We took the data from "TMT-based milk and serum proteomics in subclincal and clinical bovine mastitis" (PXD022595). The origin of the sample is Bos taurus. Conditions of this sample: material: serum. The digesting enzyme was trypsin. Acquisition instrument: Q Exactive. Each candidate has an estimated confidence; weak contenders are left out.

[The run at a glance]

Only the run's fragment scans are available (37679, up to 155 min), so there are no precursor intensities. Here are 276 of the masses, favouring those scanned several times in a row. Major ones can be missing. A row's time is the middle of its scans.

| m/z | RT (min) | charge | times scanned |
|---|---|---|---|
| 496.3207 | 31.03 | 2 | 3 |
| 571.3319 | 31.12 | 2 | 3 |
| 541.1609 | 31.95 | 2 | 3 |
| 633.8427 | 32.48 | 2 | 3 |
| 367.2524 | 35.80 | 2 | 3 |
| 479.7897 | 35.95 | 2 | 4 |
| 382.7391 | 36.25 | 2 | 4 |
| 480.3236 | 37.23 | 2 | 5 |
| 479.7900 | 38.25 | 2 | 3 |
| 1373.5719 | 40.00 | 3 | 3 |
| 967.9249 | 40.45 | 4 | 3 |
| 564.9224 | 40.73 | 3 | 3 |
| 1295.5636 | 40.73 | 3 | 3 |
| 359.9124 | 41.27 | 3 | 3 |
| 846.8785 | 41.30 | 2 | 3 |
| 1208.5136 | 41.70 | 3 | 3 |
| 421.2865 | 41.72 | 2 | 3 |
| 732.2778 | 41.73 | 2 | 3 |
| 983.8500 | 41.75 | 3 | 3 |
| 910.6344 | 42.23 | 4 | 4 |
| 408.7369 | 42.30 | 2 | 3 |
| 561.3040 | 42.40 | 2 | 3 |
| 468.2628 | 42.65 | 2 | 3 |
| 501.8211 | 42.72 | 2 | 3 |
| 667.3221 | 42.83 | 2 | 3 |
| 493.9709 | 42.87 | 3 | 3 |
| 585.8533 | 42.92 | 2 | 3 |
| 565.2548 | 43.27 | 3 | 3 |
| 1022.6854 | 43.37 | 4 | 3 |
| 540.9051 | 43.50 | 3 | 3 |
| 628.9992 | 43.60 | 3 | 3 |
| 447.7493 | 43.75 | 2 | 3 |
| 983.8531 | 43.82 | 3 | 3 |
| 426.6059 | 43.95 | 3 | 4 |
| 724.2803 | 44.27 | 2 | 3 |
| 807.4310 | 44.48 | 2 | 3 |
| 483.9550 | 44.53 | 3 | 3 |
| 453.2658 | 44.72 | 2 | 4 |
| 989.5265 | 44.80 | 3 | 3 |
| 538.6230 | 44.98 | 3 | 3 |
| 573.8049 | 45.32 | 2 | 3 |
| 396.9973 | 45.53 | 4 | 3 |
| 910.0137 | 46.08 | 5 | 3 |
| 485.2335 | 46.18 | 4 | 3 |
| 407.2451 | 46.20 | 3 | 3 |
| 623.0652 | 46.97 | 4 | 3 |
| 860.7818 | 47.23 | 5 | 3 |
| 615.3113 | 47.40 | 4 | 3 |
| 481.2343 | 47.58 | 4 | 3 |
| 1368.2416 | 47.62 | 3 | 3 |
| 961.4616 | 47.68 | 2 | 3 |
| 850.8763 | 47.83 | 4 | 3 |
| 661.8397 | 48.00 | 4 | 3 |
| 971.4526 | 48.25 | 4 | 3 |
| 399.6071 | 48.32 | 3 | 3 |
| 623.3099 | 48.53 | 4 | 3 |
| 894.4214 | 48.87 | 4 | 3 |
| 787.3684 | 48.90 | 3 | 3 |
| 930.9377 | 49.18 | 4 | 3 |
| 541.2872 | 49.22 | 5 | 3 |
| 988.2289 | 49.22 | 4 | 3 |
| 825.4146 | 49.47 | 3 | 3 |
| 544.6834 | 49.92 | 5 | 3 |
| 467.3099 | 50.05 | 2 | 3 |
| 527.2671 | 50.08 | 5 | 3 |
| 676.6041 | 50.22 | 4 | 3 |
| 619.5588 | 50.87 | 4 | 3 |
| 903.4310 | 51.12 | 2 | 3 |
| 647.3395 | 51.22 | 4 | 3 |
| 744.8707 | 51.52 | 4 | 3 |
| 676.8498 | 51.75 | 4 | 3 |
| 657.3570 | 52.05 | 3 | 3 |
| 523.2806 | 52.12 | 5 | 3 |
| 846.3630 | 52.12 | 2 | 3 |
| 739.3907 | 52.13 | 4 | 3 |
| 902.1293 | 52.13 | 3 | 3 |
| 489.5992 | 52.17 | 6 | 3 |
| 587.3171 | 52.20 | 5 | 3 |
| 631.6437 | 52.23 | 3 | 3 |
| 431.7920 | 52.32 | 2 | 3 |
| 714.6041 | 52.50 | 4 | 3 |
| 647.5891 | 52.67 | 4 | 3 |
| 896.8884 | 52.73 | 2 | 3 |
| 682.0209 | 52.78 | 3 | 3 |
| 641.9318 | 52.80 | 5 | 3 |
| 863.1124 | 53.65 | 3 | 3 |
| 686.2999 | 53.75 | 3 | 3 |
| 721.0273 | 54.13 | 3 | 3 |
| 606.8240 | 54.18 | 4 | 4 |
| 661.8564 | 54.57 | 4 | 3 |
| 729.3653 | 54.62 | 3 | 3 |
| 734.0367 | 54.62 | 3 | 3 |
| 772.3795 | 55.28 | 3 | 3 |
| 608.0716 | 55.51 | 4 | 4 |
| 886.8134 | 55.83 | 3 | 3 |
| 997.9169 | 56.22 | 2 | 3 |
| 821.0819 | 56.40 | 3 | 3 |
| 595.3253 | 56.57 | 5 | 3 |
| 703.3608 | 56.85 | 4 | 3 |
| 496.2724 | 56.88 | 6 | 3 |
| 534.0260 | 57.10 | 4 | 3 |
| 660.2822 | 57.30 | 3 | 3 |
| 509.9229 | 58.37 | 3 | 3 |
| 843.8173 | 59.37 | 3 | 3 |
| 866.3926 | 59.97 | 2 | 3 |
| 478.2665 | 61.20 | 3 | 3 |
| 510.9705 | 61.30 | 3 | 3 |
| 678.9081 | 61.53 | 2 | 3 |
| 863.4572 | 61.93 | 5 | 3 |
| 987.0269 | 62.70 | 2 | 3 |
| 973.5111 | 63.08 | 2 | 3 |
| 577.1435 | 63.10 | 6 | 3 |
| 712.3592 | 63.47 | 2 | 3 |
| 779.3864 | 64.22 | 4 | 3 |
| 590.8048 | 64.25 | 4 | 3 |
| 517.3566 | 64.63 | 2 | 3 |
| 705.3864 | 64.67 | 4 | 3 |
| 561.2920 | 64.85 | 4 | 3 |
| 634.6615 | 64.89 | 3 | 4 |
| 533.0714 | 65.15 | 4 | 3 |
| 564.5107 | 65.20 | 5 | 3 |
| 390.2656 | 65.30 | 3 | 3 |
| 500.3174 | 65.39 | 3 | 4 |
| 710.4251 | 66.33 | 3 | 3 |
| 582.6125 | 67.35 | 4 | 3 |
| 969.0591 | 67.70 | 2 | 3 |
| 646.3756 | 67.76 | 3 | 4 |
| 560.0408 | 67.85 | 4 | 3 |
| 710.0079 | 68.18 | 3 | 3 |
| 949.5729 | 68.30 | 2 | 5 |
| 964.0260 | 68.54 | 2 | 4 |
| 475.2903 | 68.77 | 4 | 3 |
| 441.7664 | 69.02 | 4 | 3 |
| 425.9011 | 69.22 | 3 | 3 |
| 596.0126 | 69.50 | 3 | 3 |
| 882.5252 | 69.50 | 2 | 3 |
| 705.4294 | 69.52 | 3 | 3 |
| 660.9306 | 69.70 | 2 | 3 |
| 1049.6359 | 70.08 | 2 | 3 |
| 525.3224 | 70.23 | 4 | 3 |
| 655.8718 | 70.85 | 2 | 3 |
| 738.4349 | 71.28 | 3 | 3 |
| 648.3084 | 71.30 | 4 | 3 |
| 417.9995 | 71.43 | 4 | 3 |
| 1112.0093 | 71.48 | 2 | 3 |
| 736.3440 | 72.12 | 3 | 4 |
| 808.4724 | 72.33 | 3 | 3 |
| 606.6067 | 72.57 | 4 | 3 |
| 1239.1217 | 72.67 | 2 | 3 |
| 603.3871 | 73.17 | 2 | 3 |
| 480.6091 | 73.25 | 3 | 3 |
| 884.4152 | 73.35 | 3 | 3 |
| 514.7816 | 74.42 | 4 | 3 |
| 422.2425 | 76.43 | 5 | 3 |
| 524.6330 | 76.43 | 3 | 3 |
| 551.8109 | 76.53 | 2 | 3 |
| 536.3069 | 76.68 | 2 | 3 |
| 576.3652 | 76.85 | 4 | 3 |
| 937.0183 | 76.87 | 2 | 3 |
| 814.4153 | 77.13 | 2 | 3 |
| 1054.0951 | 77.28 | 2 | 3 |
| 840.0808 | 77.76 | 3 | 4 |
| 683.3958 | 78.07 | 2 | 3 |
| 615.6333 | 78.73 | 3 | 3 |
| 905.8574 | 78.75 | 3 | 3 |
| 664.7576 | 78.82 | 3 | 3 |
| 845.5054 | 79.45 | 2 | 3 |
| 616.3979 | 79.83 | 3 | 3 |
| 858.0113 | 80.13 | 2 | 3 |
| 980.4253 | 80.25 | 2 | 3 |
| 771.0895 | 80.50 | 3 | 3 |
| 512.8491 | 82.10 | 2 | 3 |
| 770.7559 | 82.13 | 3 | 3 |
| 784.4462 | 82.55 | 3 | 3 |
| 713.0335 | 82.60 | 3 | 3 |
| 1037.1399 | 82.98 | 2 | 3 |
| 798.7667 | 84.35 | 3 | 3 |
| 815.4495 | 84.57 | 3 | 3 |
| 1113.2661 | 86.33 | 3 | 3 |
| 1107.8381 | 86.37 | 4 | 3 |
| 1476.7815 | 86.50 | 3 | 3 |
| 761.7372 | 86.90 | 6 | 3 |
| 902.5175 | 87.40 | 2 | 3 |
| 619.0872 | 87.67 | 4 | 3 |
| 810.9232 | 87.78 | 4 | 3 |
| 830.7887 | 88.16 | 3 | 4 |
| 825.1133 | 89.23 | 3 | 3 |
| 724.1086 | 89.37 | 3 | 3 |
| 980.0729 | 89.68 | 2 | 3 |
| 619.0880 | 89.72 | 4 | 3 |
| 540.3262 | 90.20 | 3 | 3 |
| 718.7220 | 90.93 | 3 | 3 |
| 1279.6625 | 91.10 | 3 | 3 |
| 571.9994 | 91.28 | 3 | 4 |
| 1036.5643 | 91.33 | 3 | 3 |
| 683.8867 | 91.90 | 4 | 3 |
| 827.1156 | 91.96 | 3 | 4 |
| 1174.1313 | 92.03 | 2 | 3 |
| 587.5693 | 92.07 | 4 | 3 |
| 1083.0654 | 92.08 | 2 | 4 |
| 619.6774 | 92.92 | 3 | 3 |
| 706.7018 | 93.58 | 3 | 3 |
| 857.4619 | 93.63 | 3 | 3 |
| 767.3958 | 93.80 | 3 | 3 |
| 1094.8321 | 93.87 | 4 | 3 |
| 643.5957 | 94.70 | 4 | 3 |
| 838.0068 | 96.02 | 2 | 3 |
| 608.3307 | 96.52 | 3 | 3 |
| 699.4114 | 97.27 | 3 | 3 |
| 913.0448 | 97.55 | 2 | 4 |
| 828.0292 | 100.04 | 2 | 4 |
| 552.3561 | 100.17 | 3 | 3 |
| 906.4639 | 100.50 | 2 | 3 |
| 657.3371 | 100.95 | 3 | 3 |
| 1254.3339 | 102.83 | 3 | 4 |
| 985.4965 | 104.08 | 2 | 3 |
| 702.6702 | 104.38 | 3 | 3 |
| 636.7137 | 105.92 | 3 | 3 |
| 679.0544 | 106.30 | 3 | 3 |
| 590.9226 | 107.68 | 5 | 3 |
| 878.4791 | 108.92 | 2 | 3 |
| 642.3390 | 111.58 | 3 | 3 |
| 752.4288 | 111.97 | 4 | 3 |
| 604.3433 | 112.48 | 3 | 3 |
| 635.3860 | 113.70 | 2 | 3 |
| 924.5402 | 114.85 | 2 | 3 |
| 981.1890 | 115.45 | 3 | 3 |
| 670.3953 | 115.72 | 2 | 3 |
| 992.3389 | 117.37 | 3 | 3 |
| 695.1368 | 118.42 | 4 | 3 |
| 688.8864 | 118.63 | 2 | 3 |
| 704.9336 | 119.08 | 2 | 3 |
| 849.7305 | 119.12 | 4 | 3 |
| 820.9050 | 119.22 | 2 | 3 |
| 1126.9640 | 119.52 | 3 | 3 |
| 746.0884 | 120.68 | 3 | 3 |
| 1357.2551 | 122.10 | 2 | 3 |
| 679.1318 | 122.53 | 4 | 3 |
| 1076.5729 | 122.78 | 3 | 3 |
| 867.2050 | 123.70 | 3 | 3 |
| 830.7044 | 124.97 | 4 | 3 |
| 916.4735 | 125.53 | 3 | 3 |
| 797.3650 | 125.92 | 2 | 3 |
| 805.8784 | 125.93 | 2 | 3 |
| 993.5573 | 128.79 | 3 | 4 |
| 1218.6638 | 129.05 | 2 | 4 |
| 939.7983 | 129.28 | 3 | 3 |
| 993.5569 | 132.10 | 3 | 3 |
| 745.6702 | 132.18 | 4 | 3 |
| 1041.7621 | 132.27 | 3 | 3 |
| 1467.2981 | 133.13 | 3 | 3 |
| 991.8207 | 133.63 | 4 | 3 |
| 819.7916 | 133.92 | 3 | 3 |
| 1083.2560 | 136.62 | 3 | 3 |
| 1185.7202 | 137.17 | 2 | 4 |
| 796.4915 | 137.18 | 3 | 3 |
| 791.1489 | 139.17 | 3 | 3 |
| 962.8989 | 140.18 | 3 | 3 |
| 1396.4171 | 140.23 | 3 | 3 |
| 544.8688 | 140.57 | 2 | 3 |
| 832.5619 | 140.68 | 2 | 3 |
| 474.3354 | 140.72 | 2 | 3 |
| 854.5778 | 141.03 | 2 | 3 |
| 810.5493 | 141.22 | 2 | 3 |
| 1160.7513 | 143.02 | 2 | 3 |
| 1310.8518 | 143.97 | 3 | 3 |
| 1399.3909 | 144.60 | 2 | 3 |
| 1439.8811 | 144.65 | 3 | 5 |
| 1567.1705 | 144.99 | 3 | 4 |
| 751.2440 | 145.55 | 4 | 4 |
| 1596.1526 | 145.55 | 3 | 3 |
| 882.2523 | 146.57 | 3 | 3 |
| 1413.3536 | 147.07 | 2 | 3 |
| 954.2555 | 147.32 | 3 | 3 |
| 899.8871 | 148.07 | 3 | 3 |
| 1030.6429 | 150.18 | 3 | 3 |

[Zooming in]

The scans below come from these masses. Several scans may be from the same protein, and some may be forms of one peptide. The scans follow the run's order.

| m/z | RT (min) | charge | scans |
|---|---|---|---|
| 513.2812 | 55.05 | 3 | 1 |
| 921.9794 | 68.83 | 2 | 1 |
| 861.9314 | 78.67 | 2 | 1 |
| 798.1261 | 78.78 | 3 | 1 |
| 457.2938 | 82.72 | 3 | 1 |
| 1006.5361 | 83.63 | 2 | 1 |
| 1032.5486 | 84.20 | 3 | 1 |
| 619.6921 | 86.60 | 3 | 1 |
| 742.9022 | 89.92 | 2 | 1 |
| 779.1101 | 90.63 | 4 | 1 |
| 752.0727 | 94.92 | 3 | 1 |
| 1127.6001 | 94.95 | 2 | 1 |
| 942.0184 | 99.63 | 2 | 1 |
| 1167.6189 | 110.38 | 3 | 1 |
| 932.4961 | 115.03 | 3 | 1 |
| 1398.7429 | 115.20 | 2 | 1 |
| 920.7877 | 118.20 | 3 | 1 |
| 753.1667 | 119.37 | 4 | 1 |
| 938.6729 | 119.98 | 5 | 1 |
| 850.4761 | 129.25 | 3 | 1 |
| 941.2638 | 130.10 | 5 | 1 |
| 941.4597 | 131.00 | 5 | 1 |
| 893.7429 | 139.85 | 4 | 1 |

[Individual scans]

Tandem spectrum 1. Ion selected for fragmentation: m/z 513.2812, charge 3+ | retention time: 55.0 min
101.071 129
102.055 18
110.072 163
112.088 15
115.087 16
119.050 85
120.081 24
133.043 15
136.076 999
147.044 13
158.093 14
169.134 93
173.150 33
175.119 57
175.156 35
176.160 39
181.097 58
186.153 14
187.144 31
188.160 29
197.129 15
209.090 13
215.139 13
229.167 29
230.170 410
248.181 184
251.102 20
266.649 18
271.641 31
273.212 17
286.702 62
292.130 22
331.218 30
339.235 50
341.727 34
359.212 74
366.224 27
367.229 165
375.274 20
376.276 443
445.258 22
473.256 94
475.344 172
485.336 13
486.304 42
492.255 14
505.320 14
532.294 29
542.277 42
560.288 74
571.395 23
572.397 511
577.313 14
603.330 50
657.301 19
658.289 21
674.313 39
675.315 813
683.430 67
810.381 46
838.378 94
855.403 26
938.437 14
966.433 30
Best hit: (+229.16)-ENSDYQPVK(+229.16)
Certainty: 0.99
Alternatives: nothing close
Protein: Complement C5 (C5, F1MY85)
Annotated peaks:
imm(Y) 136.076
b4 675.315
y3 572.397
y1 376.276
whole tag 230.170
y2 475.344
imm(Q) 101.071
b5 838.378
b2 473.256
internal PV-CO 169.134
b1 359.212
b3 560.288
y4-NH3 683.430
y3^2 286.702
a5 810.381
b3-H2O 542.277
a1 331.218
b6 966.433
a3 532.294
internal YQ 292.130
a2 445.258
b4-NH3 658.289
b4-H2O 657.301
imm(E) 102.055
internal PV 197.129
a6 938.437

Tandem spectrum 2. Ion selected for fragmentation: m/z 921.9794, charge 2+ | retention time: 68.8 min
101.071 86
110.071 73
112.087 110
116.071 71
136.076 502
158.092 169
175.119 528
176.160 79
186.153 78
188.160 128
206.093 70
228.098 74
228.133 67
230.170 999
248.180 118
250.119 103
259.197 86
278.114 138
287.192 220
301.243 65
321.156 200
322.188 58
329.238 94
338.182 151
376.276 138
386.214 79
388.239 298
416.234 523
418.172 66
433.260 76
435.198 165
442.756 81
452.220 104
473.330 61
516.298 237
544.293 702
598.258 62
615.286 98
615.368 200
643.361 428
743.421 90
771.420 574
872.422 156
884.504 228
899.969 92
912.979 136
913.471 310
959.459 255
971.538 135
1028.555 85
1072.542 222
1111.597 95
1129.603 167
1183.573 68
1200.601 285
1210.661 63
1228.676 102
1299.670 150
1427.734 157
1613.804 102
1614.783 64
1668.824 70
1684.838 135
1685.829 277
Best hit: (+229.16)-GEQVQLSGTVYNYR
Certainty: 0.99
Alternatives: nothing close
Protein: Complement C5 (C5, F1MY85)
Annotated peaks:
whole tag 230.170
b3 544.293
b5 771.420
y1 175.119
b2 416.234
imm(Y) 136.076
b4 643.361
precursor-NH3^2 913.471
a2 388.239
y10 1200.601
y8 959.459
a3 516.298
b6 884.504
y9 1072.542
b1 287.192
y2-NH3 321.156
a4 615.368
y1-NH3 158.092
b9 1129.603
y3-NH3 435.198
y12 1427.734
y7 872.422
y2 338.182
y11 1299.670
internal YN 278.114
precursor-H2O^2 912.979
b7 971.538
imm(R-NH3) 112.087
y3 452.220
internal YN-CO 250.119
b10 1228.676
y4 615.286
b9-H2O 1111.597
a5 743.421
imm(Q) 101.071
a1 259.197
b8 1028.555
y10-NH3 1183.573
internal QV 228.133
b10-H2O 1210.661
y4-NH3 598.258

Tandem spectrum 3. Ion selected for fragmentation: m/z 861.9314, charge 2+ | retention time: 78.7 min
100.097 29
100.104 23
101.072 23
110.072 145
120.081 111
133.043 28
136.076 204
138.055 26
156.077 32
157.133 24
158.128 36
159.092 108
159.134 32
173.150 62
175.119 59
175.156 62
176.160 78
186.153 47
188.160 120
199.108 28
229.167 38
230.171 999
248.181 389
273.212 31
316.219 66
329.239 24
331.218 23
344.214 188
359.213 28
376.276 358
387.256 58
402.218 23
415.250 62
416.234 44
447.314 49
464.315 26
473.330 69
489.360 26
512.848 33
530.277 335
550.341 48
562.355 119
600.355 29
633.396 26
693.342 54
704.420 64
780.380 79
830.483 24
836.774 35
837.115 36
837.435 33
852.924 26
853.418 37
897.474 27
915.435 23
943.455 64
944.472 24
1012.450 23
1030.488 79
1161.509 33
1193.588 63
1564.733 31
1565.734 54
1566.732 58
Best hit: (+229.16)-NADYSYSMWK(+229.16)
Certainty: 0.99
Alternatives: nothing close
Protein: Complement C5 (C5, F1MY85)
Annotated peaks:
whole tag 230.171
y1 376.276
b3 530.277
imm(Y) 136.076
b1 344.214
y2 562.355
imm(W) 159.092
b5 780.380
a1 316.219
y7 1193.588
b2 415.250
a2 387.256
b4 693.342
precursor-NH3^2 853.418
b8 1161.509
precursor-H2O^2 852.924
b7-H2O 1012.450

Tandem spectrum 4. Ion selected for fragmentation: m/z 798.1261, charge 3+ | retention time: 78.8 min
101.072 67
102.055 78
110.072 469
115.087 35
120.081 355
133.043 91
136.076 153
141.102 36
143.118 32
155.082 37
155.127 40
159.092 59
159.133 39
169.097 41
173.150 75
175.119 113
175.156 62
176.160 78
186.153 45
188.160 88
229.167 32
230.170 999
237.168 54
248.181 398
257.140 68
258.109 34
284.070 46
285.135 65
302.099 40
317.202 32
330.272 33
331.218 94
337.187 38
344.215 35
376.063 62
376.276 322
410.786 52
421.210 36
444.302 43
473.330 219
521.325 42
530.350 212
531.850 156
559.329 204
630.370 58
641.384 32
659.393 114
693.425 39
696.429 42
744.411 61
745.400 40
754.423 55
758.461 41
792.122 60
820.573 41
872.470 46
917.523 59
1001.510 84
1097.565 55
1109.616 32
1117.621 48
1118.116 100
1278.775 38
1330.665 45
Best hit: (+229.16)-TLDANQEITDLESK(+229.16)K(+229.16)
Certainty: 0.99
Alternatives: nothing close
Protein: Complement C5 (C5, F1MY85)
Annotated peaks:
whole tag 230.170
y1 376.276
b3 559.329
y5^2 531.850
b1 331.218
b7 1001.510
imm(E) 102.055
imm(Q) 101.072
b5 744.411
precursor-H2O^3 792.122
y12^2 917.523
b4 630.370
b8-NH3 1097.565
y3^2 410.786
b6 872.470
b10 1330.665
b2 444.302
y8^2 696.429
y3 820.573
y7 1278.775

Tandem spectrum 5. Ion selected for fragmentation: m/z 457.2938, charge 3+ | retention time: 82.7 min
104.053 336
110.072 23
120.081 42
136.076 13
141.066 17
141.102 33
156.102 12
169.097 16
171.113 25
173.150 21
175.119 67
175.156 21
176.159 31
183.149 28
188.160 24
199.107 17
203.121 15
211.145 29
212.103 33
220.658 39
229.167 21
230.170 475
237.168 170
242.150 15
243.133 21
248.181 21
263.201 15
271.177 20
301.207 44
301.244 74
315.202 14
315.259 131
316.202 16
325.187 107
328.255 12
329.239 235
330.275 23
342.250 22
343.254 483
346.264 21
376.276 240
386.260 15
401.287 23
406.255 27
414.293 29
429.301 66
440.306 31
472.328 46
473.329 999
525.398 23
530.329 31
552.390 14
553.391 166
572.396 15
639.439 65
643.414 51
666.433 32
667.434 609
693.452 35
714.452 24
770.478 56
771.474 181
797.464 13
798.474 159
Best hit: (+229.16)-IPLNMVPK(+229.16)
Certainty: 0.99
Alternatives: nothing close
Protein: Complement C5 (C5, F1MY85)
Annotated peaks:
y2 473.329
b4 667.434
b1 343.254
whole tag 230.170
imm(M) 104.053
y1 376.276
y2^2 237.168
b3 553.391
b5 798.474
a1 315.259
internal PLN 325.187
a4 639.439
a5 770.478
b2 440.306
internal PL 211.145
internal PL-CO 183.149
a3 525.398
y3 572.396

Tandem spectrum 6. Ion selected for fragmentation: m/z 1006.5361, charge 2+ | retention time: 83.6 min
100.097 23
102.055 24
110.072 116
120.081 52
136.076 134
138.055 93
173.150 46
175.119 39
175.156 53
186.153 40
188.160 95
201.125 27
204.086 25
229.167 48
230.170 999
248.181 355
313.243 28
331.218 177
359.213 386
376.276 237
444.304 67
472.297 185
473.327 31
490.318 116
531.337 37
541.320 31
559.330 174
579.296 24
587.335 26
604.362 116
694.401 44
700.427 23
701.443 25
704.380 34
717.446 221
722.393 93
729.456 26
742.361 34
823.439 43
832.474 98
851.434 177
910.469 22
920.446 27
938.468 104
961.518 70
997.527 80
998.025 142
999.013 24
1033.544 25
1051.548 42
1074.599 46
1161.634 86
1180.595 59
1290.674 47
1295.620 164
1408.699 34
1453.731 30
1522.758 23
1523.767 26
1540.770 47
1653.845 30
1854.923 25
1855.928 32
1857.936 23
Best hit: (+229.16)-ELSYESLEDLNNK(+229.16)
Certainty: 0.99
Alternatives: nothing close
Protein: Complement C5 (C5, F1MY85)
Annotated peaks:
whole tag 230.170
b1 359.213
y1 376.276
y4 717.446
b2 472.297
a1 331.218
b5 851.434
b3 559.330
b9 1295.620
precursor-NH3^2 998.025
imm(Y) 136.076
y2 490.318
y3 604.362
b6 938.468
y5 832.474
b4 722.393
y8 1161.634
precursor-H2O^2 997.527
y6 961.518
a2 444.304
b8 1180.595
y9 1290.674
y11 1540.770
y7 1074.599
a4 694.401
a5 823.439
b7 1051.548
a3 531.337
b4-H2O 704.380
b10 1408.699
b3-H2O 541.320
y12 1653.845
y10 1453.731
internal LS 201.125
b11 isotope 1523.767
y3-NH3 587.335
b7-H2O 1033.544
imm(E) 102.055
b11 1522.758
a6 910.469

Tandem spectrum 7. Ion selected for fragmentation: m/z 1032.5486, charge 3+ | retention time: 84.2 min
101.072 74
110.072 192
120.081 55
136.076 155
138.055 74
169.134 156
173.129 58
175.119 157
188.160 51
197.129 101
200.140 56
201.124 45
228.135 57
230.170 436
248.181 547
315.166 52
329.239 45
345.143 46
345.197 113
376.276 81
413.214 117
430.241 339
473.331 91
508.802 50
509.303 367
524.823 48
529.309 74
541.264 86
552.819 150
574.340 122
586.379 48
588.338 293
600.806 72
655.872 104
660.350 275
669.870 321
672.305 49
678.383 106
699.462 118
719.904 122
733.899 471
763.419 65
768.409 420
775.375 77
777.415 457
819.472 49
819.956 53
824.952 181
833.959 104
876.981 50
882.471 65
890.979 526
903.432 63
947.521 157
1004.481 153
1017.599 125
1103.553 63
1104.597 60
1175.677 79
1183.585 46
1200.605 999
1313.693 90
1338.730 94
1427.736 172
Best hit: (+229.16)-DK(+229.16)LSDSAYQSINIPVTQDMVPSAR isolated at M+2
Certainty: 0.99
Alternatives: nothing close
Protein: Complement C5 (C5, F1MY85)
Annotated peaks:
y11 1200.605
b12^2 890.979
b9^2 733.899
b10^2 777.415
whole tag 230.170
b10-H2O^2 768.409
b5^2 509.303
y4 430.241
b8^2 669.870
b7^2 588.338
y6 660.350
b11-H2O^2 824.952
y13 1427.736
y1 175.119
b13^2 947.521
internal PV-CO 169.134
imm(Y) 136.076
y9 1004.481
b6^2 552.819
b5 1017.599
y4-NH3 413.214
b1 345.197
b11^2 833.959
internal PV 197.129
b8 1338.730
y12 1313.693
internal PVTQD 541.264
b7 1175.677
y7 775.375
y5 529.309
imm(Q) 101.072
y11^2 600.806
b12-NH3^2 882.471
y10 1103.553
y8 903.432
internal LS-CO 173.129
internal IN 228.135
internal IN-CO 200.140
internal SIN 315.166
internal PVTQDM 672.305
internal TQD 345.143
y11-NH3 1183.585
internal LS 201.124

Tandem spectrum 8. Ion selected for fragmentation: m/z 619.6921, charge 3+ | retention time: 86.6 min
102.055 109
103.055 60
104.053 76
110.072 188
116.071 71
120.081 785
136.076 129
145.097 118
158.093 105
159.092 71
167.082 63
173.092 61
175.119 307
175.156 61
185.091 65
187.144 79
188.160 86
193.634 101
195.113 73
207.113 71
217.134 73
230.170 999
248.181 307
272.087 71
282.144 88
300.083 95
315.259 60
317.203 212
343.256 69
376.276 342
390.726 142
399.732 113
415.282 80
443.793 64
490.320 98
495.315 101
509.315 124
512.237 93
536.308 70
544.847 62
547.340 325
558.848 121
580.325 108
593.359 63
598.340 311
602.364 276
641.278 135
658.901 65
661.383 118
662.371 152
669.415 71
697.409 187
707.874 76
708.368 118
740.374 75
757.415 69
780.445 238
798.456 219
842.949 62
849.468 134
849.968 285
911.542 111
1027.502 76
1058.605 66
Best hit: (+229.16)-LK(+229.16)EGMVSIMSFR isolated at M+1
Certainty: 0.99
Alternatives: nothing close
Protein: Complement C5 (C5, F1MY85)
Annotated peaks:
whole tag 230.170
imm(F) 120.081
y1 175.119
b7^2 602.364
b5^2 509.315
b6^2 558.848
imm(E) 102.055
y1-NH3 158.093
b3^2 415.282
imm(M) 104.053
y9 1027.502
y6 740.374
b1 343.256
y11^2 757.415
b8^2 658.901
b4^2 443.793
b7-H2O^2 593.359
a1 315.259

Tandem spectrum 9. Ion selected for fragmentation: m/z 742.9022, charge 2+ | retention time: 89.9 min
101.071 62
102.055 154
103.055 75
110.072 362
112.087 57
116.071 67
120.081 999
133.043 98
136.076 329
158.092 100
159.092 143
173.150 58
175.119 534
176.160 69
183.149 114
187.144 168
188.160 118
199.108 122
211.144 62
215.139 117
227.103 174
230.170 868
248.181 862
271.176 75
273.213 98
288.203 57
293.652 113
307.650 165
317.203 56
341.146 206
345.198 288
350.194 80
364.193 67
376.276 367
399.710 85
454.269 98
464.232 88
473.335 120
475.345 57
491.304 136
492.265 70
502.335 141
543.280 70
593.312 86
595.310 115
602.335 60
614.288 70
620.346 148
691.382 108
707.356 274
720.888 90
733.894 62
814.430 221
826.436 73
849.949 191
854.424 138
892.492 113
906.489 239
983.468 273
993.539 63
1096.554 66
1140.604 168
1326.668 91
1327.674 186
Best hit: (+229.16)-DFTNFEITIR
Certainty: 0.99
Alternatives: nothing close
Protein: Complement C5 (C5, F1MY85)
Annotated peaks:
imm(F) 120.081
whole tag 230.170
y1 175.119
b1 345.198
b4 707.356
b6 983.468
y9 1140.604
imm(E) 102.055
y4 502.335
b5 854.424
y7 892.492
y1-NH3 158.092
b3 593.312
y2-NH3 271.176
a5 826.436
b2 492.265
b7 1096.554
y8 993.539
precursor-H2O^2 733.894
imm(R-NH3) 112.087
y2 288.203
a1 317.203

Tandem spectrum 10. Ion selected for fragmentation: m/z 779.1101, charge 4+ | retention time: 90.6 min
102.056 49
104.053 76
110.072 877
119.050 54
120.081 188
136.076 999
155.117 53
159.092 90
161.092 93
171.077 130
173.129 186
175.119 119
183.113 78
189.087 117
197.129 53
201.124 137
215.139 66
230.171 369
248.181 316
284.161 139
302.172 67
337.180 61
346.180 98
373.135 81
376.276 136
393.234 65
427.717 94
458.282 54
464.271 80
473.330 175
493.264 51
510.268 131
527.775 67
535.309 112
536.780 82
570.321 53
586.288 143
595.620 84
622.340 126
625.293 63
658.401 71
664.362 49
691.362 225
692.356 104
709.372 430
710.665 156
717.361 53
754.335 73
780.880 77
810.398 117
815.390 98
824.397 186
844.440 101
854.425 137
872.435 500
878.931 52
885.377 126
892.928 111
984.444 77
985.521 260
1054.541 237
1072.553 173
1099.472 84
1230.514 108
Best hit: (+229.16)-IDSLMENDREQSHVMDVMEDSFTR
Certainty: 0.99
Alternatives: nothing close
Protein: Clusterin (CLU, P17697)
Annotated peaks:
imm(H) 110.072
whole tag 230.171
imm(F) 120.081
b12^2 824.397
b16^3 710.665
y4 510.268
y7 885.377
y1 175.119
b13^2 892.928
y10 1230.514
b12-H2O^2 815.390
b13^3 595.620
y9 1099.472
b11^2 780.880
y8 984.444
imm(M) 104.053
y6 754.335
b4 658.401
y5 625.293
b2 458.282
imm(E) 102.056

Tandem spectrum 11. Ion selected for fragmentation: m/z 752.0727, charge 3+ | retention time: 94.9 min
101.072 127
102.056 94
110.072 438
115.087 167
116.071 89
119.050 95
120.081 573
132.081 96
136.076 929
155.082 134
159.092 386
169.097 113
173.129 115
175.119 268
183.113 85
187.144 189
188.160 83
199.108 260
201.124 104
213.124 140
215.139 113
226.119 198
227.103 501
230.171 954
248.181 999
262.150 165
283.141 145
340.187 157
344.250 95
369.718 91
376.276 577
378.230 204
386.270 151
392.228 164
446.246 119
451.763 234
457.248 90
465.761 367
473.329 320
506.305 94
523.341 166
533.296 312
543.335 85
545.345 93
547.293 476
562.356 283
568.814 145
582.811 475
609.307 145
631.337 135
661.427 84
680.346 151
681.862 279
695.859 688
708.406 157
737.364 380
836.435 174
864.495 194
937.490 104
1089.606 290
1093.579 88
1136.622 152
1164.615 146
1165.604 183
Best hit: (+229.16)-ESYAGVTLDPQGVYGIISR
Certainty: 0.99
Alternatives: nothing close
Protein: Complement C5 (C5, F1MY85)
Annotated peaks:
whole tag 230.171
imm(Y) 136.076
b5 737.364
y10 1089.606
y1 175.119
y8 864.495
b9 1165.604
b6 836.435
y2 262.150
y6 708.406
b4 680.346
internal PQG 283.141
b3 609.307
imm(Q) 101.072
b2 446.246
b7 937.490
imm(E) 102.056
y5 545.345

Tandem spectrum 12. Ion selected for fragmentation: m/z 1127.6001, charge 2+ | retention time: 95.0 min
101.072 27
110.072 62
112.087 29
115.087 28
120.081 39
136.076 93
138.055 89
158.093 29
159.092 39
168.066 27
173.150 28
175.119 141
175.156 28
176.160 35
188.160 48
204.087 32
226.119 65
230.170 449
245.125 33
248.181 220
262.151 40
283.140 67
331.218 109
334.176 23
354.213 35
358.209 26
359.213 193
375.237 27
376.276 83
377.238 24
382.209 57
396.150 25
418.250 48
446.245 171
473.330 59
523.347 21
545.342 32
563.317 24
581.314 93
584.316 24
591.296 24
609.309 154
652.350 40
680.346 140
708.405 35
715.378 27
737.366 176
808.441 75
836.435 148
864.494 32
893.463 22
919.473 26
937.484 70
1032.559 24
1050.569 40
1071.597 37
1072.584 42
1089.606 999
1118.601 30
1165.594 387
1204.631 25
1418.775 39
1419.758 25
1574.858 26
Same neutral mass as scan 11, in a different charge state and at about the same time. Recurring here: that scan's b7, b9, y1, y2, y5, y6, y8 and y10.
Best hit: (+229.16)-ESYAGVTLDPQGVYGIISR
Certainty: 0.99
Alternatives: nothing close
Protein: Complement C5 (C5, F1MY85)
Annotated peaks:
y10 1089.606
whole tag 230.170
b9 1165.594
b1 359.213
b5 737.366
b2 446.245
b3 609.309
b6 836.435
y1 175.119
b4 680.346
a1 331.218
a3 581.314
imm(Y) 136.076
a6 808.441
b7 937.484
internal PQG 283.140
internal PQ 226.119
internal PQGV 382.209
a2 418.250
y10-NH3 1072.584
a4 652.350
y2 262.151
b8 1050.569
y13 1418.775
y10-H2O 1071.597
y6 708.405
y2-NH3 245.125
y5 545.342
y8 864.494
precursor-H2O^2 1118.601
y1-NH3 158.093
imm(R-NH3) 112.087
y3 375.237
imm(Q) 101.072
y15 1574.858
b7-H2O 919.473
y3-NH3 358.209
y11 1204.631
b8-H2O 1032.559
b3-H2O 591.296
internal YGI 334.176

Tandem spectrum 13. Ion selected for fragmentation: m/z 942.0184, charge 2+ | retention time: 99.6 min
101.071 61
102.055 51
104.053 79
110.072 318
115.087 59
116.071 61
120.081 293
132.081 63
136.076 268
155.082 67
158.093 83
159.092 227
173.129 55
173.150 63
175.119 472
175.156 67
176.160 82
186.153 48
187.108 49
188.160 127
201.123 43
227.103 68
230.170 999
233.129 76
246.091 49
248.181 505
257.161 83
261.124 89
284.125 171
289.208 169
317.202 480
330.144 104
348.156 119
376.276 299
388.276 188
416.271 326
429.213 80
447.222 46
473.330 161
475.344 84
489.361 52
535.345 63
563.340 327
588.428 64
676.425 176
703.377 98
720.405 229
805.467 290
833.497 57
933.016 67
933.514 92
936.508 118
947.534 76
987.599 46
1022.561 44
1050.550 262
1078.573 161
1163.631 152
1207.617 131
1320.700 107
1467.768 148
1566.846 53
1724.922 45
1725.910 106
Best hit: (+229.16)-SVFLEMNIPYSVVR
Certainty: 0.99
Alternatives: nothing close
Protein: Complement C5 (C5, F1MY85)
Annotated peaks:
whole tag 230.170
b1 317.202
y1 175.119
b3 563.340
b2 416.271
imm(F) 120.081
b5 805.467
imm(Y) 136.076
b7 1050.550
y6 720.405
a2 388.276
b4 676.425
a1 289.208
y9 1078.573
b8 1163.631
y12 1467.768
y10 1207.617
internal PYS 348.156
b6 936.508
y11 1320.700
internal PYS-H2O 330.144
y6-NH3 703.377
precursor-NH3^2 933.514
internal PY 261.124
y1-NH3 158.093
y2-NH3 257.161
imm(M) 104.053
y8 947.534
internal PY-CO 233.129
precursor-H2O^2 933.016
a3 535.345
y7 833.497
y13 1566.846
imm(E) 102.055
internal SV 187.108
internal MN 246.091
internal PYSV 447.222
a7 1022.561

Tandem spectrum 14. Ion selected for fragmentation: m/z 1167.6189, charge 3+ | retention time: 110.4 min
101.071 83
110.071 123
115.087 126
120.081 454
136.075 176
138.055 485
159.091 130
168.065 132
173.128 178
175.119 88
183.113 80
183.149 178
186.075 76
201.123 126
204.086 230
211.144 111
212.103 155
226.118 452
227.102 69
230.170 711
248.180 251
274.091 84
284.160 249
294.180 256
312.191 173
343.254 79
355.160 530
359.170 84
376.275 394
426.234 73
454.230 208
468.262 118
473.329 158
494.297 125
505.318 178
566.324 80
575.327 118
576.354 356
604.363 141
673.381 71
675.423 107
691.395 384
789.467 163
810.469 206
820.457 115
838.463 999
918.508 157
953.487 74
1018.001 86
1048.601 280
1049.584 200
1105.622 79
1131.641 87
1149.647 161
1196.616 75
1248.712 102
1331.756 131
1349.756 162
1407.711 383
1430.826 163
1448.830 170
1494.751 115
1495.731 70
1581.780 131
Best hit: (+229.16)-LFNSFPITVTVP(+15.99)QEVSSPNFMENVAEK(+229.16) isolated at M+2
Certainty: 0.99
Alternatives: nothing close
Protein: Clusterin (CLU, P17697)
Annotated peaks:
b5 838.463
whole tag 230.170
imm(F) 120.081
y1 376.275
b4 691.395
y10 1407.711
y3 576.354
b7 1048.601
internal PIT-H2O 294.180
a5 810.469
internal PI-CO 183.149
internal TV-CO 173.128
y2 505.318
internal PIT 312.191
b11 1448.830
y5 789.467
b11-H2O 1430.826
b10 1349.756
b8 1149.647
y6 918.508
internal PN 212.103
b3 604.363
y12 1581.780
b10-H2O 1331.756
internal TV 201.123
y11 1494.751
b5-H2O 820.457
internal PI 211.144
y4 675.423
b9 1248.712
b8-H2O 1131.641
internal PNF 359.170
imm(Q) 101.071
internal TV-H2O 183.113
b1 343.254
y8 1196.616
b4-H2O 673.381

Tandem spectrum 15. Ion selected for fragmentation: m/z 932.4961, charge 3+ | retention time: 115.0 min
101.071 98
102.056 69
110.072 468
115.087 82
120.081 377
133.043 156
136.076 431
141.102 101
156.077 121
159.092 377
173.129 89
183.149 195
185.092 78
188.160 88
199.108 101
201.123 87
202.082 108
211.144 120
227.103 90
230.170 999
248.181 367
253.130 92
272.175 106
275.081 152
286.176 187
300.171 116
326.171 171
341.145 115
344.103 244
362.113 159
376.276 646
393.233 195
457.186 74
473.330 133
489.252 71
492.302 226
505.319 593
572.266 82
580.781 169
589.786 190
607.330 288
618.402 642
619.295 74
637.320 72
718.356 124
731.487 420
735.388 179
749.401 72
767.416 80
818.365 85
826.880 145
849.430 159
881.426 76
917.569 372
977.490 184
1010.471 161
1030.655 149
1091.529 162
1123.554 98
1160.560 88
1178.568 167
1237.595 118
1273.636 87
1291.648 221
Best hit: (+229.16)-YVDQNQNSIC(+57.02)NSLLWLIEK(+229.16)
Certainty: 0.50
Alternatives: (+229.16)-YVDQNQNSIC(+57.02)NSLLWLLEK(+229.16) (0.50)
The sequence fits with Ile and with Leu.
Protein: Complement C5 (C5, F1MY85)
Annotated peaks (top candidate):
whole tag 230.170
y1 376.276
y3 618.402
y2 505.319
imm(Y) 136.076
y4 731.487
imm(W) 159.092
y5 917.569
b3 607.330
internal C(+57.02)NS-H2O 344.103
b2 492.302
b9 1291.648
b1 393.233
b6 977.490
b4 735.388
b8 1178.568
b7 1091.529
internal C(+57.02)NS 362.113
b5 849.430
imm(C(cam)) 133.043
internal C(+57.02)N 275.081
y6 1030.655
b4-NH3 718.356
internal LW 300.171
internal NS 202.082
internal LW-CO 272.175
imm(Q) 101.071
internal SI-CO 173.129
b8-H2O 1160.560
b9-H2O 1273.636
internal SI 201.123
imm(E) 102.056

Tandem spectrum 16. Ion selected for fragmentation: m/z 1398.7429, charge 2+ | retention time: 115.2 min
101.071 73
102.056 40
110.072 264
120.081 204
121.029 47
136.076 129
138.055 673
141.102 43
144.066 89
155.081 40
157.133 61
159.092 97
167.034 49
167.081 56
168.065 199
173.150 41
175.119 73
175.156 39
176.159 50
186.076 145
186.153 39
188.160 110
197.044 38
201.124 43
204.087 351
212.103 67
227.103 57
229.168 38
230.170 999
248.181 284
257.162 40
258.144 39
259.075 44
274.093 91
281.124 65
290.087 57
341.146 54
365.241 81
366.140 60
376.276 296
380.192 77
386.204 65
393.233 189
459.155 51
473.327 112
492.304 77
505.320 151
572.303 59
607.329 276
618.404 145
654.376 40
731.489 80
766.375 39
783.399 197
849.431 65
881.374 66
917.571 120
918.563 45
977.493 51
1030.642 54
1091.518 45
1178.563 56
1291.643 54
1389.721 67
Best hit: (+229.16)-YVDQNQNSIC(+57.02)NSLLWLIEK(+229.16) isolated at M+1
Certainty: 0.45
Alternatives: (+229.16)-YVDQNQNSIC(+57.02)NSLLWLLEK(+229.16) isolated at M+1 (0.45)
The sequence fits with Ile and with Leu.
Protein: Complement C5 (C5, F1MY85)
Annotated peaks (top candidate):
whole tag 230.170
y1 376.276
b3 607.329
b1 393.233
y2 505.320
y3 618.404
imm(Y) 136.076
y5 917.571
imm(W) 159.092
a1 365.241
y4 731.489
b2 492.304
imm(Q) 101.071
precursor-NH3^2 1389.721
b5 849.431
b8 1178.563
b9 1291.643
y6 1030.642
b6 977.493
b7 1091.518
imm(E) 102.056

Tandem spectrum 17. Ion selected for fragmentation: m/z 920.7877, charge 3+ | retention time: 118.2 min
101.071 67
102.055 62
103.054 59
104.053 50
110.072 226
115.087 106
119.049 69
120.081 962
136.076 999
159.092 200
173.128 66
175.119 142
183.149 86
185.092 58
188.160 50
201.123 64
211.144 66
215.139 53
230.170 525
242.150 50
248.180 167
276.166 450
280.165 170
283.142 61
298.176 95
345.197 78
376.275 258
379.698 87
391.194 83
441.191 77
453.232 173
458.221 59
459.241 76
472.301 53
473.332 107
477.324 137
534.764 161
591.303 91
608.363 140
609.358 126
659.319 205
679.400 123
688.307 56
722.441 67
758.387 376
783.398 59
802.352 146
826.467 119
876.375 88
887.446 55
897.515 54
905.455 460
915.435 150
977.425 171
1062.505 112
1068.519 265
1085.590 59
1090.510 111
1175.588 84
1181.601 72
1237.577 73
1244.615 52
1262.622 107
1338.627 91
Best hit: (+229.16)-DNAEVFYLAGLTFLTNANADDTR
Certainty: 0.90
Alternatives: nothing close
Protein: Complement C5 (C5, F1MY85)
Annotated peaks:
imm(Y) 136.076
imm(F) 120.081
whole tag 230.170
b6 905.455
y2 276.166
b5 758.387
b7 1068.519
b4 659.319
y9 977.425
y1 175.119
y10 1090.510
y12 1338.627
y8 876.375
y3 391.194
b1 345.197
b2 459.241
y11 1237.577
b8 1181.601
imm(E) 102.055
b6-H2O 887.446
internal LT 215.139
internal LAG 242.150

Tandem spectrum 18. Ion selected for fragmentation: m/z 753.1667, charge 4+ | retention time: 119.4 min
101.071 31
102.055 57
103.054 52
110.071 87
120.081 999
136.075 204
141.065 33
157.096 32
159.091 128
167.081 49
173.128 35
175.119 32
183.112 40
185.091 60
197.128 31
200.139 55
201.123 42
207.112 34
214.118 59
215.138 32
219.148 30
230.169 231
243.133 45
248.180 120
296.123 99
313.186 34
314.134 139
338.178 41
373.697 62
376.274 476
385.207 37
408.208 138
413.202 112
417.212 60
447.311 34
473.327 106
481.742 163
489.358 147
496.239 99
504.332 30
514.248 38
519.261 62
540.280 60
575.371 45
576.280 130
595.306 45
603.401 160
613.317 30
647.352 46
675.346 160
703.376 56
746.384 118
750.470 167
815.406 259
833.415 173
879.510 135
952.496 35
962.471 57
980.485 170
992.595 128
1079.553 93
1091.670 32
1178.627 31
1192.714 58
Best hit: (+229.16)-SSDGVASFVVNLPSEVTVLEFNIK(+229.16)
Certainty: 0.99
Alternatives: nothing close
Protein: Complement C5 (C5, F1MY85)
Annotated peaks:
imm(F) 120.081
y1 376.274
b7-H2O 815.406
whole tag 230.169
b7 833.415
b8 980.485
y4 750.470
y3 603.401
b5 675.346
y2 489.358
internal PSE 314.134
y5 879.510
b4 576.280
y6 992.595
b6 746.384
internal PSEV 413.202
internal PSE-H2O 296.123
b9 1079.553
b3 519.261
internal PS 185.091
internal VN 214.118
y8 1192.714
b8-H2O 962.471
imm(E) 102.055
internal PS-H2O 167.081
a5 647.352
internal LE 243.133
internal VT 201.123
internal VT-H2O 183.112
internal PSEVT 514.248
internal VT-CO 173.128
a8 952.496
internal VVN 313.186
y7 1091.670
internal LE-CO 215.138
internal GV 157.096
b10 1178.627
internal PSEVTV 613.317

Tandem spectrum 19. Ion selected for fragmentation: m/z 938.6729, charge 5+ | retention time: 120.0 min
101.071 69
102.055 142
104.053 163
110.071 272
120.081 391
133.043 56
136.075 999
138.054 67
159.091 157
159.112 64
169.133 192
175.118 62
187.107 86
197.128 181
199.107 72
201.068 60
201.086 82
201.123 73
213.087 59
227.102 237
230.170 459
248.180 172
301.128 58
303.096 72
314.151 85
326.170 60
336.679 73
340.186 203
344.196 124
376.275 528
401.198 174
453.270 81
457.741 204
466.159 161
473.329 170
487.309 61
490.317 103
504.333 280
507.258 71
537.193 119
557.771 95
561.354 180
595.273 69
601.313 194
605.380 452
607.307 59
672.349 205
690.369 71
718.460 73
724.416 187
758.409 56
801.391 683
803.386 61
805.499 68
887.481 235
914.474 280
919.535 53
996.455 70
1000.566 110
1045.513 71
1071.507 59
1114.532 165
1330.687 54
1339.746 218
Best hit: (+229.16)-GNAEAELMSVVPVFYVYHYLEAGHN(+0.98)WDIFSTNSLTQK(+229.16)
Certainty: 0.65
Alternatives: (+229.16)-GNAEAELMSVVPVFYVYHYLEAGHNWDIFSTNSLTQK(+229.16) isolated at M+1 (0.20)
The 1 Da shift has two readings: isotope or deamidation.
Protein: Complement C5 (C5, F1MY85)
Annotated peaks (top candidate):
imm(Y) 136.075
b6 801.391
y1 376.275
whole tag 230.170
y3 605.380
imm(F) 120.081
y2 504.333
b7 914.474
imm(H) 110.071
b5 672.349
b4 601.313
internal VP-CO 169.133
internal VP 197.128
b9-H2O 1114.532
imm(M) 104.053
imm(W) 159.091
imm(E) 102.055
internal PVF 344.196
internal SV 187.107
internal AE 201.086
internal SL 201.123
y4 718.460
b8 1045.513
internal PVFY 507.258
imm(Q) 101.071
y5 805.499
internal SV-CO 159.112
y2-NH3 487.309
internal YH 301.128
b11 1330.687
y6 919.535

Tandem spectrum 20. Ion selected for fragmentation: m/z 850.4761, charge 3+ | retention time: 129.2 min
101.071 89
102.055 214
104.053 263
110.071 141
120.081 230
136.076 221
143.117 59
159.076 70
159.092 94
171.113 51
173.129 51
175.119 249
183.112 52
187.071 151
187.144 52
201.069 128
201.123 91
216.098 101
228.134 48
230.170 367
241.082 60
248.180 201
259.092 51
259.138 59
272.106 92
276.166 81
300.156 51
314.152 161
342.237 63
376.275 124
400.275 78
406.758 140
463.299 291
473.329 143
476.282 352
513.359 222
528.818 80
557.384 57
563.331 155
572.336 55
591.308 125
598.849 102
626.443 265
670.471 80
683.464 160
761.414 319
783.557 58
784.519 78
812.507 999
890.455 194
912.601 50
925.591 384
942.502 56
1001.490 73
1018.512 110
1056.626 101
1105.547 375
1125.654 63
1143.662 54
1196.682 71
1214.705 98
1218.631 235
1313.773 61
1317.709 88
Best hit: (+229.16)-GLLIGEIM(+15.99)SAVLSQEGIDSLTR isolated at M+2
Certainty: 0.95
Alternatives: nothing close
Protein: Complement C5 (C5, F1MY85)
Annotated peaks:
b6 812.507
b7 925.591
y10 1105.547
whole tag 230.170
y4 476.282
y7 761.414
b4 626.443
imm(M) 104.053
y1 175.119
y11 1218.631
b3 513.359
imm(E) 102.055
y8 890.455
b5 683.464
internal GE 187.071
y5 591.308
y9 1018.512
internal SQ 216.098
internal LS 201.123
imm(Q) 101.071
y12 1317.709
y2 276.166
b2 400.275
y9-NH3 1001.490
internal SA 159.076
internal IG-CO 143.117
y2-NH3 259.138
internal LS-H2O 183.112
internal IG 171.113
internal IGE 300.156
internal LS-CO 173.129

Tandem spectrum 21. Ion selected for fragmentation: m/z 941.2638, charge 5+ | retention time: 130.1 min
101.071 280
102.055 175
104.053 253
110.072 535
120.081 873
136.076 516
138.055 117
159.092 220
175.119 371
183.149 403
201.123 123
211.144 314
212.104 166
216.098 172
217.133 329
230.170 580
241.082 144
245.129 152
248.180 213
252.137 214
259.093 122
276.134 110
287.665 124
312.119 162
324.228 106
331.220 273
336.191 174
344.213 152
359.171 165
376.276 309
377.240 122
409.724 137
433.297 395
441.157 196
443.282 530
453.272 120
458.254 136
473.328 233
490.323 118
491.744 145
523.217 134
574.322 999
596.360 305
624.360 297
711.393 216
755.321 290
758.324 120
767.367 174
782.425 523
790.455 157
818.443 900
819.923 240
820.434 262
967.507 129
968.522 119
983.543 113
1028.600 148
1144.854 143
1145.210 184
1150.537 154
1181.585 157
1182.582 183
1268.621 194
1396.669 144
Best hit: (+229.16)-NVMPFPLLEPFNFHDVFQPFYDMIHQAQQAMDAHLQR isolated at M+1
Certainty: 0.80
Alternatives: (+229.16)-NVMPFPLLEPFN(+0.98)FHDVFQPFYDMIHQAQQAMDAHLQR (0.05)
The 1 Da shift has two readings: isotope or deamidation.
Protein: Clusterin (CLU, P17697)
Annotated peaks (top candidate):
b3 574.322
b5 818.443
imm(F) 120.081
whole tag 230.170
imm(H) 110.072
b2 443.282
imm(Y) 136.076
y1 175.119
y5 624.360
imm(Q) 101.071
imm(M) 104.053
y11 1268.621
imm(E) 102.055
y13^2 767.367
internal PFN 359.171
y19^2 1150.537
b1 344.213
y12 1396.669
internal PFYD 523.217
internal PLLE 453.272
internal PFNFHD 758.324
internal PLL 324.228

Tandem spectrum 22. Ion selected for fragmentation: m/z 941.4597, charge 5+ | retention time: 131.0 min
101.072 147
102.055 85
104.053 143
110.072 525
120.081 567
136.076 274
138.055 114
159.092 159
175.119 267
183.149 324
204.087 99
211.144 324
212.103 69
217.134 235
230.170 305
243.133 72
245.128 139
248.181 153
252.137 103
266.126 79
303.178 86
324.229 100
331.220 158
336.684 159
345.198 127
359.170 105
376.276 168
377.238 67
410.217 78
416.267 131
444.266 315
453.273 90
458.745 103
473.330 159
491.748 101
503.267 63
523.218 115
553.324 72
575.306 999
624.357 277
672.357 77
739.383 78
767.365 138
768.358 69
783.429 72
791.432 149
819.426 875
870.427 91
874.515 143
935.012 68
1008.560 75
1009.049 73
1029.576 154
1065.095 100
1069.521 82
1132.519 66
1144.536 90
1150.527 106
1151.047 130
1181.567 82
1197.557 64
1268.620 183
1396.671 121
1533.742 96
Best hit: (+229.16)-N(+0.98)VMPFPLLEPFNFHDVFQPFYDMIHQAQQAMDAHLQR isolated at M+1
Certainty: 0.90
Alternatives: nothing close
Protein: Clusterin (CLU, P17697)
Annotated peaks:
b3 575.306
b5 819.426
imm(F) 120.081
imm(H) 110.072
internal PL-CO 183.149
internal PL 211.144
b2 444.266
whole tag 230.170
y5 624.357
imm(Y) 136.076
y1 175.119
internal PF-CO 217.134
y11 1268.620
b7 1029.576
a5 791.432
imm(Q) 101.072
imm(M) 104.053
internal PF 245.128
y13^2 767.365
y3 416.267
b1 345.198
y12 1396.671
internal PFYD 523.218
y19^2 1150.527
internal PFN 359.170
internal PLL 324.229
y13 1533.742
y7 870.427
y28^3 1144.536
internal PLLE 453.273
y2 303.178
imm(E) 102.055
y9 1069.521
internal HQ 266.126
y6 739.383
b4 672.357
y4 553.324
internal LE 243.133

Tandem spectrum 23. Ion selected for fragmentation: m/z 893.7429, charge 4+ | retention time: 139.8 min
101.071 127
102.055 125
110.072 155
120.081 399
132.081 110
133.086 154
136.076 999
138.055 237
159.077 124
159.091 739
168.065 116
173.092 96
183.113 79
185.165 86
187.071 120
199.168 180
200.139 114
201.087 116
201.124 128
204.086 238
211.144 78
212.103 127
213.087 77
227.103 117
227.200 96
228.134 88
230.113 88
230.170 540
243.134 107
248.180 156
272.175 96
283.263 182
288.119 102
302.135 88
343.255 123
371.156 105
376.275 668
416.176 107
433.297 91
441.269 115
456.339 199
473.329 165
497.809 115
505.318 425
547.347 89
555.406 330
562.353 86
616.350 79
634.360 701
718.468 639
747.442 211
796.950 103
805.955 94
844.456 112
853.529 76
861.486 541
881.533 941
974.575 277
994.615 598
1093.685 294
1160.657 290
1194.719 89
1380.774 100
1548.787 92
Best hit: (+229.16)-LLVYYIVTGEQTAELVSDSVWLNIEEK(+229.16) isolated at M+2
Certainty: 0.95
Alternatives: nothing close
Protein: Complement C5 (C5, F1MY85)
Annotated peaks:
imm(Y) 136.076
b5 881.533
imm(W) 159.091
y3 634.360
y1 376.275
b4 718.468
b6 994.615
y5 861.486
whole tag 230.170
y2 505.318
b3 555.406
b7 1093.685
y7 1160.657
y6 974.575
y4 747.442
b2 456.339
internal VT 201.124
imm(Q) 101.071
internal QT-H2O 212.103
imm(E) 102.055
internal TG 159.077
b1 343.255
internal GE 187.071
internal AE 201.087
internal LN-CO 200.139
y5-NH3 844.456
internal TGEQ 416.176
internal EL 243.134
internal TGE 288.119
internal TA 173.092
internal TAE 302.135
internal QT 230.113
internal LN 228.134
y3-H2O 616.350
internal VT-H2O 183.113

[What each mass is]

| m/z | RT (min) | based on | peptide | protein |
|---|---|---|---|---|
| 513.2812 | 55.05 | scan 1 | (+229.16)-ENSDYQPVK(+229.16) | Complement C5 (F1MY85) |
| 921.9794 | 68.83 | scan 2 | (+229.16)-GEQVQLSGTVYNYR | Complement C5 (F1MY85) |
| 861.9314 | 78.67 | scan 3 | (+229.16)-NADYSYSMWK(+229.16) | Complement C5 (F1MY85) |
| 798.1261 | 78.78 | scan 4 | (+229.16)-TLDANQEITDLESK(+229.16)K(+229.16) | Complement C5 (F1MY85) |
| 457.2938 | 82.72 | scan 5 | (+229.16)-IPLNMVPK(+229.16) | Complement C5 (F1MY85) |
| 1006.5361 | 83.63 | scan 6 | (+229.16)-ELSYESLEDLNNK(+229.16) | Complement C5 (F1MY85) |
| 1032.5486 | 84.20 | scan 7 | (+229.16)-DK(+229.16)LSDSAYQSINIPVTQDMVPSAR isolated at M+2 | Complement C5 (F1MY85) |
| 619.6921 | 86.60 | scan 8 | (+229.16)-LK(+229.16)EGMVSIMSFR isolated at M+1 | Complement C5 (F1MY85) |
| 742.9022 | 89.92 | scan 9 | (+229.16)-DFTNFEITIR | Complement C5 (F1MY85) |
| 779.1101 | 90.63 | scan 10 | (+229.16)-IDSLMENDREQSHVMDVMEDSFTR | CLU |
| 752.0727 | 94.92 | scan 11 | (+229.16)-ESYAGVTLDPQGVYGIISR | Complement C5 (F1MY85) |
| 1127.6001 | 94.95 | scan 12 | (+229.16)-ESYAGVTLDPQGVYGIISR | Complement C5 (F1MY85) |
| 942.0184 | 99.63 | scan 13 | (+229.16)-SVFLEMNIPYSVVR | Complement C5 (F1MY85) |
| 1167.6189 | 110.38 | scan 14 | (+229.16)-LFNSFPITVTVP(+15.99)QEVSSPNFMENVAEK(+229.16) isolated at M+2 | CLU |
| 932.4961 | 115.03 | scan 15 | (+229.16)-YVDQNQNSIC(+57.02)NSLLWLIEK(+229.16) (I or L uncertain) | Complement C5 (F1MY85) |
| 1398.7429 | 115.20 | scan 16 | (+229.16)-YVDQNQNSIC(+57.02)NSLLWLIEK(+229.16) isolated at M+1 (I or L uncertain) | Complement C5 (F1MY85) |
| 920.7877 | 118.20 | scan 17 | (+229.16)-DNAEVFYLAGLTFLTNANADDTR | Complement C5 (F1MY85) |
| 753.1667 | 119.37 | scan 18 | (+229.16)-SSDGVASFVVNLPSEVTVLEFNIK(+229.16) | Complement C5 (F1MY85) |
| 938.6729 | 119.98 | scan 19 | (+229.16)-GNAEAELMSVVPVFYVYHYLEAGHN(+0.98)WDIFSTNSLTQK(+229.16) (uncertain) | Complement C5 (F1MY85) |
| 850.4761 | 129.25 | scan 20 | (+229.16)-GLLIGEIM(+15.99)SAVLSQEGIDSLTR isolated at M+2 | Complement C5 (F1MY85) |
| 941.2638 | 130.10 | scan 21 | (+229.16)-NVMPFPLLEPFNFHDVFQPFYDMIHQAQQAMDAHLQR isolated at M+1 (uncertain) | CLU |
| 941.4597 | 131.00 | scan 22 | (+229.16)-N(+0.98)VMPFPLLEPFNFHDVFQPFYDMIHQAQQAMDAHLQR isolated at M+1 | CLU |
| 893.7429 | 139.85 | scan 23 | (+229.16)-LLVYYIVTGEQTAELVSDSVWLNIEEK(+229.16) isolated at M+2 | Complement C5 (F1MY85) |

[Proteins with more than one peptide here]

- Scans 1, 2, 3, 4, 5, 6, 7, 8, 9, 11, 12, 13, 15, 16, 17, 18, 19, 20 and 23: 17 peptides of Complement C5 (C5, F1MY85). These scans cover residues 242-251, 309-321, 394-408, 413-436, 516-566, 641-663, 822-849, 937-955, 963-970, 981-1002, 1006-1042, 1049-1070, 1092-1110 and 1120-1128 of its 1677 residues.
- Scans 10, 14, 21 and 22: 3 peptides of Clusterin (CLU, P17697). These scans cover residues 153-176, 222-258 and 401-427 of its 439 residues.